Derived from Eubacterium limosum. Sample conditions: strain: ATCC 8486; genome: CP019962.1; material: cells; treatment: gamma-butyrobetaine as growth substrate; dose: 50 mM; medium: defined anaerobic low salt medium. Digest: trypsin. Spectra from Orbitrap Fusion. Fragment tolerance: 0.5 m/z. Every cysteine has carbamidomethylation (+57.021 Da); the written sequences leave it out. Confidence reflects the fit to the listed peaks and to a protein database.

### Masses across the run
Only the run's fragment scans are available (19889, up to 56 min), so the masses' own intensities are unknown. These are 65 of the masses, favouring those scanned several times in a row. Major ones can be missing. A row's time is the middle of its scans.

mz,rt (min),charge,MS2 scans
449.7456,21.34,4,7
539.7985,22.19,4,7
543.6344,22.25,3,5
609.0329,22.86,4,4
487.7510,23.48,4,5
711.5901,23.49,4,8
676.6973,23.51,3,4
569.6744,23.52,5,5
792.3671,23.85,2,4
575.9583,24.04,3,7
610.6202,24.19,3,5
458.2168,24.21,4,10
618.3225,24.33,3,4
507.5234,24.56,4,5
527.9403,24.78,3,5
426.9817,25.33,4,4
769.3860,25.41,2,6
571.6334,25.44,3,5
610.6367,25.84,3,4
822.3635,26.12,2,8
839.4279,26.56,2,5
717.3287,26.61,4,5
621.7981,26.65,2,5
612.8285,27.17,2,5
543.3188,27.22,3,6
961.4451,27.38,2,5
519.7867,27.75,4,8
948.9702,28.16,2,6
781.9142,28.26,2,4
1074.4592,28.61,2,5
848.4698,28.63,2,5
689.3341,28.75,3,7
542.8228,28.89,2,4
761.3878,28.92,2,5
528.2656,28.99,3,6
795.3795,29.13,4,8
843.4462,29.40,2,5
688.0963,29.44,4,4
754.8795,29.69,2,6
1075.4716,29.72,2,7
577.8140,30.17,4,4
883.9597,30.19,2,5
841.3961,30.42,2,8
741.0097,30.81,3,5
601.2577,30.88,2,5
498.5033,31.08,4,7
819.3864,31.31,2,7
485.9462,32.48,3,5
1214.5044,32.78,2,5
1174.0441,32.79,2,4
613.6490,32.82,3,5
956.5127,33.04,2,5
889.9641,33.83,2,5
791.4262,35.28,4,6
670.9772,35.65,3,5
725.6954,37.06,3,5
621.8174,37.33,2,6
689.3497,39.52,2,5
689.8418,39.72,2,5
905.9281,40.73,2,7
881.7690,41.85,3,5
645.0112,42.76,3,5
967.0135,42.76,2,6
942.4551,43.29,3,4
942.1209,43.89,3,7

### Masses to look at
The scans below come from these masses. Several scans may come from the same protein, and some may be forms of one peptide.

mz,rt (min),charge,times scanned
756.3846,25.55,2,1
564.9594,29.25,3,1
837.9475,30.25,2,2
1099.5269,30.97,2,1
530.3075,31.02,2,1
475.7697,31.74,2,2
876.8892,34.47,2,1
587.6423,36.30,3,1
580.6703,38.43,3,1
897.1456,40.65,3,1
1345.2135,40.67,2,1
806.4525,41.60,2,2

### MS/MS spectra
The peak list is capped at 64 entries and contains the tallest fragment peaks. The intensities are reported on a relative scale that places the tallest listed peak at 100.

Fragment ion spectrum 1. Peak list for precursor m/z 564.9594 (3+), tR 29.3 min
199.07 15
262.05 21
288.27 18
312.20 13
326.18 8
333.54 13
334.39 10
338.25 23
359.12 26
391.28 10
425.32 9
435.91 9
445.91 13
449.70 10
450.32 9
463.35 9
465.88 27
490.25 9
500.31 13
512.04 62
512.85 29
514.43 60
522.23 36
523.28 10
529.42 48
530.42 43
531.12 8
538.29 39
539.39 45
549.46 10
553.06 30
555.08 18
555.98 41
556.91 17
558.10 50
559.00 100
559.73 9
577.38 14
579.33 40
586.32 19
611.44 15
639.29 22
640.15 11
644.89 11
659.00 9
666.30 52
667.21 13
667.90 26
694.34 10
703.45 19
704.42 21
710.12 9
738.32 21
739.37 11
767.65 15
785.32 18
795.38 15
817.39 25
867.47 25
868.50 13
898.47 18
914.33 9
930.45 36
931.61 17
Annotated peaks: 559.00: precursor-H2O+++, 514.43: b8++, 666.30: y6, 558.10: b9++, 579.33: y5, 522.23: y4, 359.12: y3, 667.90: b11++, 586.32: b10++, 703.45: b12++, 785.32: b6, 898.47: b7, 288.27: y2, 795.38: y7, 577.38: b10-H2O++, 667.21: y6 M+1, 449.70: b7++, 523.28: y4 M+1
What it could be: {"YIHELEIESGYAIR": "99%"}

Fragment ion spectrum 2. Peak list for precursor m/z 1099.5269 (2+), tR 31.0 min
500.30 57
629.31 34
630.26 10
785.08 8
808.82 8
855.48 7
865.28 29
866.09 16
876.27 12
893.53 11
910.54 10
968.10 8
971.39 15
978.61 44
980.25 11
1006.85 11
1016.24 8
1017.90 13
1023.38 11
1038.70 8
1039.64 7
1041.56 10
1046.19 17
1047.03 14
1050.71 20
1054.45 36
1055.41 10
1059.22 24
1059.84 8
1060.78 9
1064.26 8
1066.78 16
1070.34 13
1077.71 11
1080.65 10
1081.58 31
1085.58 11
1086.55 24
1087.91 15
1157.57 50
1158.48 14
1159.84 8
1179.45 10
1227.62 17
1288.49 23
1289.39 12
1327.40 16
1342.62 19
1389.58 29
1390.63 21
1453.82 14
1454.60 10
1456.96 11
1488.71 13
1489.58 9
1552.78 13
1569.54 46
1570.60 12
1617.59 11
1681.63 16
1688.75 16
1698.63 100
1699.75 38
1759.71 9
Annotated peaks: 1698.63: b17, 500.30: y4, 1157.57: y10, 1569.54: b16, 978.61: y18++, 1699.75: b17 M+1, 629.31: y5, 1389.58: y12, 1086.55: y9, 1288.49: y11, 1390.63: y12 M+1, 1342.62: b14, 1227.62: b13, 1681.63: b17-NH3, 1688.75: y15, 971.39: y8, 1158.48: y10 M+1, 1552.78: b16-NH3, 1488.71: y13, 1570.60: b16 M+1, 1289.39: y11 M+1, 893.53: b10-NH3, 1617.59: y14, 1023.38: b11-H2O, 1041.56: b11, 910.54: b10, 630.26: y5 M+1, 1489.58: y13 M+1, 1759.71: y16
What it could be: {"NGAPVAAEVTMADDQVEPDLR": "99%"}

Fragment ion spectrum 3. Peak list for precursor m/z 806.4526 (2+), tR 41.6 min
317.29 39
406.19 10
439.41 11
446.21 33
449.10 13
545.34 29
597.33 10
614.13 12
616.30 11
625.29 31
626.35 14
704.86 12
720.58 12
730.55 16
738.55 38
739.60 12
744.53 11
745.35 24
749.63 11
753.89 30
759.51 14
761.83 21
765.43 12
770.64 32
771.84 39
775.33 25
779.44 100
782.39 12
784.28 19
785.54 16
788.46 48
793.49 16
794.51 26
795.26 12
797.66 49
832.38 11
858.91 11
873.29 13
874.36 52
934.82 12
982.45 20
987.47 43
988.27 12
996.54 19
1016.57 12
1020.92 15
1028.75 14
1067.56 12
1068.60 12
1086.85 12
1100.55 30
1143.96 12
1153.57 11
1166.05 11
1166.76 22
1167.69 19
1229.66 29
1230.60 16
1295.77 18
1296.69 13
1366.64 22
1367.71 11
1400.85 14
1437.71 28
Annotated peaks: 874.36: y8, 797.66: precursor-H2O++, 987.47: y9, 317.29: y3, 738.55: b7, 446.21: y4, 625.29: b6, 1100.55: y10, 1229.66: y11, 545.34: y5, 1437.71: b14, 745.35: y7, 1366.64: b13, 1166.76: b11, 996.54: b9, 1167.69: b11 M+1, 1295.77: b12, 1230.60: y11 M+1, 626.35: b6 M+1, 1296.69: b12 M+1, 739.60: b7 M+1, 988.27: y9 M+1, 1067.56: b10, 616.30: y6, 1367.71: b13 M+1, 597.33: a6
What it could be: {"VIGIELIEEAVEAAR": "99%"}

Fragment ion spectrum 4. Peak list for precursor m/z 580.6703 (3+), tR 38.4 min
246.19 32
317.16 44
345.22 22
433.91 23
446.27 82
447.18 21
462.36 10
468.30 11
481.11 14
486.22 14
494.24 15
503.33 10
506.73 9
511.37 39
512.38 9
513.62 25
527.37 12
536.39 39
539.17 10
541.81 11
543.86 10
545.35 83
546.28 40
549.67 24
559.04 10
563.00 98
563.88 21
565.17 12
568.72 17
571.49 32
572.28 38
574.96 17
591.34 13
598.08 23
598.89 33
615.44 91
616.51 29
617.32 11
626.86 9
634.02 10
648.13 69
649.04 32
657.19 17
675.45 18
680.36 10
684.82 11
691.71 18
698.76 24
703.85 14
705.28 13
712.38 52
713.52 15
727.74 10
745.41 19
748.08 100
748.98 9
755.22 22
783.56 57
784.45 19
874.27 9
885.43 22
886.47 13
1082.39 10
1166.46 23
Against scan 3, this peptide measures about 128.10 Da heavier. Recurring here: scan 3's y3, y4, y5 and y7.
Annotated peaks: 748.08: b14++, 563.00: b10++, 615.44: y11++, 545.35: y5, 446.27: y4, 648.13: b12++, 783.56: b15++, 712.38: b13++, 317.16: y3, 546.28: y5 M+1, 511.37: b5, 246.19: y2, 433.91: b8++, 447.18: y4 M+1, 745.41: y7, 574.96: precursor-H2O+++, 494.24: y9++, 527.37: y5-H2O, 512.38: b5 M+1
What it could be: {"KVIGIELIEEAVEAAR": "99%"}

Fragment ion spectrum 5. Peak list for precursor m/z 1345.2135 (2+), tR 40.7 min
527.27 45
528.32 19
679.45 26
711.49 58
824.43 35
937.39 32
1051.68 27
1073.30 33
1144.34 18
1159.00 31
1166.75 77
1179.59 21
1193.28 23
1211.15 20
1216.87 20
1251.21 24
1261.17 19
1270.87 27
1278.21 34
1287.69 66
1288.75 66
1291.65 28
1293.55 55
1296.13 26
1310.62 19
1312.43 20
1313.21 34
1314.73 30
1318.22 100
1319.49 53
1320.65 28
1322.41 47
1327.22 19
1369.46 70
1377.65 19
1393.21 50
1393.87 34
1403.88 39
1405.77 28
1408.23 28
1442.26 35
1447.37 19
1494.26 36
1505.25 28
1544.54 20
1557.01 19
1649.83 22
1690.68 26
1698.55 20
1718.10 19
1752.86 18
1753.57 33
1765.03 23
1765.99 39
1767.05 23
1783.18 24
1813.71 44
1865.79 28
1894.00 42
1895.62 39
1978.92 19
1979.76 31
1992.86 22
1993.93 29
Annotated peaks: 1166.75: y21++, 711.49: y7, 1293.55: y12, 527.27: y5, 1894.00: y17, 824.43: y8, 937.39: y9, 1993.93: y18 M+1, 1865.79: b16, 679.45: b6-H2O, 1765.03: y16, 1992.86: y18, 1649.83: y15, 1179.59: y11, 528.32: y5 M+1, 1978.92: b17, 1752.86: b15
What it could be: {"EDIPEIVEDEQVNEIIIALPSVPK": "99%"}

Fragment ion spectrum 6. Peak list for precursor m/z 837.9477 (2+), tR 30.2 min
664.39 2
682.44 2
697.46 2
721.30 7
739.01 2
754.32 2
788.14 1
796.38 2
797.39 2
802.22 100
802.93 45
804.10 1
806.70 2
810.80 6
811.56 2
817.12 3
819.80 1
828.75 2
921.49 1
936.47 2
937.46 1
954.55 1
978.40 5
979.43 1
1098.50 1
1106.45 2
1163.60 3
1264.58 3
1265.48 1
Annotated peaks: 721.30: y6, 978.40: y9, 1163.60: y12, 1264.58: y13, 664.39: y5, 739.01: y15++, 936.47: b11-H2O, 979.43: y9 M+1, 937.46: b11-H2O M+1, 1265.48: y13 M+1
What it could be: {"VVLVTGGAGSIGSELCR": "99%"}

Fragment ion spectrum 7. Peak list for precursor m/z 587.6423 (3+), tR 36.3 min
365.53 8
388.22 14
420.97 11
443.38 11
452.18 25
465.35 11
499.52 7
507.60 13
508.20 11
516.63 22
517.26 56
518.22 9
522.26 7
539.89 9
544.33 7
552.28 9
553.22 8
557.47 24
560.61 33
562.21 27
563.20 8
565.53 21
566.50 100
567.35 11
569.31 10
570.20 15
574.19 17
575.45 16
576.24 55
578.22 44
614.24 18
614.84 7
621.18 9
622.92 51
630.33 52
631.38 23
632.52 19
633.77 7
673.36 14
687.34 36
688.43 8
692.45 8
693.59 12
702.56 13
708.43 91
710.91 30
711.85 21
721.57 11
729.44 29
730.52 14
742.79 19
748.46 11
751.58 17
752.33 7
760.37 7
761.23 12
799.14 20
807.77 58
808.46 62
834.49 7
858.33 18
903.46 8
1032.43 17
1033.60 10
Annotated peaks: 566.50: b11++, 807.77: b15++, 517.26: y4, 630.33: y5, 622.92: b12++, 687.34: b13++, 710.91: y13++, 729.44: y6, 452.18: b9++, 631.38: y5 M+1, 516.63: b10++, 858.33: y7, 751.58: b14++ or y14-H2O++, 1032.43: b10, 388.22: y3, 730.52: y6 M+1, 465.35: y8++, 1033.60: b10 M+1, 518.22: y4 M+1, 903.46: b9, 760.37: y14++
What it could be: {"QIVDSGTMAEVIEQLK": "99%"}

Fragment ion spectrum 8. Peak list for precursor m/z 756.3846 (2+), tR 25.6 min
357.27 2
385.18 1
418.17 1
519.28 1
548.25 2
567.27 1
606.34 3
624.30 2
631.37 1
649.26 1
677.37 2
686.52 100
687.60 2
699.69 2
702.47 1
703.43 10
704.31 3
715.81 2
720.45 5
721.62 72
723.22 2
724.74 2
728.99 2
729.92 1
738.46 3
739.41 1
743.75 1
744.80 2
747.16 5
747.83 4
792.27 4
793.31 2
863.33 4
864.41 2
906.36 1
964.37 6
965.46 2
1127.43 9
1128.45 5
Annotated peaks: 1127.43: y11, 964.37: y10, 720.45: b7, 1128.45: y11 M+1, 863.33: y9, 792.27: y8, 606.34: y6, 793.31: y8 M+1, 864.41: y9 M+1, 418.17: y4, 906.36: b9
What it could be: {"ISAIYTADASTAAEK": "90%"}

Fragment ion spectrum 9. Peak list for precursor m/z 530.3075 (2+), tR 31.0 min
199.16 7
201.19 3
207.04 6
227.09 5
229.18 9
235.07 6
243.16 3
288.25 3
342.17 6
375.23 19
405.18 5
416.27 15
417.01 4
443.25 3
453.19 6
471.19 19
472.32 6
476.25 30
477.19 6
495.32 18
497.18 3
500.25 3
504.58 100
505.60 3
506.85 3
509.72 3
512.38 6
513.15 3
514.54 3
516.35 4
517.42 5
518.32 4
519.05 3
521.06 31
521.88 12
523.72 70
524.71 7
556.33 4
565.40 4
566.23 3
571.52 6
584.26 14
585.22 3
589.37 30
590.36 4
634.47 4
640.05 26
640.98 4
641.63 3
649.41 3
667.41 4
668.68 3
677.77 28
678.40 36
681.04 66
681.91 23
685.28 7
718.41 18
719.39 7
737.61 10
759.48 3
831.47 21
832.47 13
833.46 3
Annotated peaks: 521.06: precursor-H2O++, 589.37: y5, 476.25: y4, 831.47: y7, 375.23: y3, 471.19: b4, 718.41: y6, 416.27: y7++, 584.26: b5, 832.47: y7 M+1, 229.18: b2, 685.28: b6, 719.39: y6 M+1, 453.19: b4-H2O, 472.32: b4 M+1, 477.19: y4 M+1, 342.17: b3, 556.33: a5, 590.36: y5 M+1, 667.41: b6-H2O, 201.19: a2, 585.22: b5 M+1, 288.25: y2
What it could be: {"LDLEITSIR": "99%"}

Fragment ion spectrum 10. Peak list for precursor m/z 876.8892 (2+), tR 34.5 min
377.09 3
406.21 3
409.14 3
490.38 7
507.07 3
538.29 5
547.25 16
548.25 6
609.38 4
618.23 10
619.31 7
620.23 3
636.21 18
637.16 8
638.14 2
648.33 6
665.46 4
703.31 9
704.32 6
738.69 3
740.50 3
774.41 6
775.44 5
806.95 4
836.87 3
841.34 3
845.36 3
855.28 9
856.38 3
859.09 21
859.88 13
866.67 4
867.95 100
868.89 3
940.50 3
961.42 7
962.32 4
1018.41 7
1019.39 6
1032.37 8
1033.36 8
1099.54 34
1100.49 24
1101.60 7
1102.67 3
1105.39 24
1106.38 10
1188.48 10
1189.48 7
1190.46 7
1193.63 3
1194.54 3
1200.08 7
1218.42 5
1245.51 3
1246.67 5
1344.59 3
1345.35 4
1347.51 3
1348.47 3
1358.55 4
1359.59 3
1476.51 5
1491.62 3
Annotated peaks: 867.95: precursor-H2O++, 1105.39: y9, 1106.38: y9 M+1, 855.28: y7, 1018.41: y8, 648.33: b5, 538.29: y4, 1218.42: y10, 1476.51: y12, 609.38: y5, 1344.59: b11, 409.14: y3, 1347.51: y11, 856.38: y7 M+1, 1491.62: b12, 1348.47: y11 M+1, 406.21: b3
What it could be: {"LYEELSYDMAEFDK": "99%"}

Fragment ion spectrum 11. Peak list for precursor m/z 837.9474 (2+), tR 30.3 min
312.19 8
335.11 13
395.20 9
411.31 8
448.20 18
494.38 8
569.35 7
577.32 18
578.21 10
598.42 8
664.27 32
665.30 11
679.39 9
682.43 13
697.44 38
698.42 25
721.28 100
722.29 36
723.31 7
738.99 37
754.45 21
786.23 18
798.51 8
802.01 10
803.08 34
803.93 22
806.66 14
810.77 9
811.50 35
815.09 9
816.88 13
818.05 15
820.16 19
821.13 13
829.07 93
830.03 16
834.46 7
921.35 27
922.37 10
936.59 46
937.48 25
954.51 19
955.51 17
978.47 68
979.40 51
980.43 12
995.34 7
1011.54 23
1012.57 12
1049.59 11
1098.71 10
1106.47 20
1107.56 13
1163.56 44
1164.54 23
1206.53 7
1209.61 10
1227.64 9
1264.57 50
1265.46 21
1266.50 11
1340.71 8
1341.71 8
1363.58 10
Same precursor as scan 6 and at about the same time. Recurring here: that scan's y5, y6, y9, y12, y13 and y15++.
Annotated peaks: 721.28: y6, 829.07: precursor-H2O++, 978.47: y9, 979.40: y9 M+1, 1264.57: y13, 936.59: b11-H2O, 1163.56: y12, 697.44: b8, 738.99: y15++, 722.29: y6 M+1, 664.27: y5, 921.35: y8, 937.48: b11-H2O M+1, 1011.54: b12, 1164.54: y12 M+1, 1265.46: y13 M+1, 754.45: b9, 1106.47: y11, 954.51: b11, 577.32: y4, 448.20: y3, 335.11: y2, 682.43: y14++, 1107.56: y11 M+1, 1012.57: b12 M+1, 1049.59: y10, 665.30: y5 M+1, 922.37: y8 M+1, 1098.71: b13, 1363.58: y14, 1209.61: b14-H2O, 679.39: b8-H2O, 1227.64: b14, 1341.71: b15 M+1, 1340.71: b15, 598.42: a7, 411.31: b4, 312.19: b3, 494.38: b5-H2O, 569.35: b6, 834.46: y7
What it could be: {"VVLVTGGAGSIGSELCR": "99%"}

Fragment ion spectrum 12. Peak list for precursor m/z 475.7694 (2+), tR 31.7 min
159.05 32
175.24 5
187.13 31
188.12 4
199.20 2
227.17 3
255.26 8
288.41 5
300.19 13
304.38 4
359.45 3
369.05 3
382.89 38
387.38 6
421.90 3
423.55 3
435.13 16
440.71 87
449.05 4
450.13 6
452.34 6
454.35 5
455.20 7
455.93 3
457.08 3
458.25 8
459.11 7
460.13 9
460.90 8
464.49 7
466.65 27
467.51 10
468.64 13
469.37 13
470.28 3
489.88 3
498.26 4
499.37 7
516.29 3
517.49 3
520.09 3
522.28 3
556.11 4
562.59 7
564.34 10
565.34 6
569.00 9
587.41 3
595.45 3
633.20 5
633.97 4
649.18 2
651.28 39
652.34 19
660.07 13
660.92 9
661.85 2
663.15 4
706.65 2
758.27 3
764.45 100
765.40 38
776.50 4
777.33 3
Annotated peaks: 764.45: y6, 651.28: y5, 765.40: y6 M+1, 382.89: y6++, 159.05: a2, 187.13: b2, 466.65: precursor-H2O++, 652.34: y5 M+1, 435.13: y3, 300.19: b3, 564.34: y4, 387.38: b4, 175.24: y1, 498.26: b5-H2O, 776.50: b7, 516.29: b5
What it could be: {"SVISEFIR": "99%"}

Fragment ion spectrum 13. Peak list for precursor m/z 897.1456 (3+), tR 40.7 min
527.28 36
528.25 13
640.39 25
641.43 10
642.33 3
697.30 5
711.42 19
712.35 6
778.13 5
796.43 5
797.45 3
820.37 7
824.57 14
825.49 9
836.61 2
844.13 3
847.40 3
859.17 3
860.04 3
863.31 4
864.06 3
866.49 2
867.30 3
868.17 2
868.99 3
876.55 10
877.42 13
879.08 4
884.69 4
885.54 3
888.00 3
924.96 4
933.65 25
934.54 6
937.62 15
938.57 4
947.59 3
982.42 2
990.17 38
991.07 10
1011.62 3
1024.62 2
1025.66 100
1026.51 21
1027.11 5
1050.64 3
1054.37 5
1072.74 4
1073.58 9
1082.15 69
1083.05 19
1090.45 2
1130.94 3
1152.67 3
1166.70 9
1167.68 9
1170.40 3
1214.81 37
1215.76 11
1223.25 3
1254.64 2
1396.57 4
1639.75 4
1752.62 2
Same neutral mass as scan 5, at another charge and at about the same time. The peaks in common include that scan's y5, y7, y8, y9 and y21++.
Annotated peaks: 1025.66: b18++, 1082.15: b19++, 990.17: b17++, 1214.81: b22-H2O++, 527.28: y5, 640.39: y6, 933.65: b16++, 711.42: y7, 937.62: y9, 824.57: y8, 528.25: y5 M+1, 641.43: y6 M+1, 1166.70: y21++, 820.37: b14++, 712.35: y7 M+1, 697.30: b6, 796.43: b7, 1639.75: b14, 1396.57: b12, 1223.25: y22++, 1050.64: y10, 947.59: y17++
What it could be: {"EDIPEIVEDEQVNEIIIALPSVPK": "99%"}

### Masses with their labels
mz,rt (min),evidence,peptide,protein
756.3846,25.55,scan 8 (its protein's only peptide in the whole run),ISAIYTADASTAAEK,Methyltransferase (A0AAC9W2X7) (rests on one peptide)
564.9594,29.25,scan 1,YIHELEIESGYAIR,Polysaccharide biosynthesis protein CapD-like domain-containing protein (A0AAC9W3Z8)
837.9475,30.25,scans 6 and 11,VVLVTGGAGSIGSELCR,Polysaccharide biosynthesis protein CapD-like domain-containing protein (A0AAC9W3Z8)
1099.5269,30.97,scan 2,NGAPVAAEVTMADDQVEPDLR,Ig-like domain-containing protein (A0ABT5UTT5)
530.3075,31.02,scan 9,LDLEITSIR,Polysaccharide biosynthesis protein CapD-like domain-containing protein (A0AAC9W3Z8)
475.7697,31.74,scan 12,SVISEFIR,Polysaccharide biosynthesis protein CapD-like domain-containing protein (A0AAC9W3Z8)
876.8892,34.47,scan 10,LYEELSYDMAEFDK,Polysaccharide biosynthesis protein CapD-like domain-containing protein (A0AAC9W3Z8)
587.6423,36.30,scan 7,QIVDSGTMAEVIEQLK,Polysaccharide biosynthesis protein CapD-like domain-containing protein (A0AAC9W3Z8)
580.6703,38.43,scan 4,KVIGIELIEEAVEAAR,23S rRNA (Uracil-5-)-methyltransferase RumA (A0AAC9W249)
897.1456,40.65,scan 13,EDIPEIVEDEQVNEIIIALPSVPK,Polysaccharide biosynthesis protein CapD-like domain-containing protein (A0AAC9W3Z8)
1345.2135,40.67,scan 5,EDIPEIVEDEQVNEIIIALPSVPK,Polysaccharide biosynthesis protein CapD-like domain-containing protein (A0AAC9W3Z8)
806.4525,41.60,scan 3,VIGIELIEEAVEAAR,23S rRNA (Uracil-5-)-methyltransferase RumA (A0AAC9W249)

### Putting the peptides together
- Scans 1, 5, 6, 7, 9, 10, 11, 12 and 13: 7 peptides of Polysaccharide biosynthesis protein CapD-like domain-containing protein (B2M23_14030, A0AAC9W3Z8). These scans cover residues 197-220, 275-282, 285-301, 331-353, 554-567 and 595-610 of its 624 residues.
- Scans 3 and 4: 2 peptides of 23S rRNA (Uracil-5-)-methyltransferase RumA (B2M23_02860, A0AAC9W249). These scans cover residues 335-350 of its 454 residues.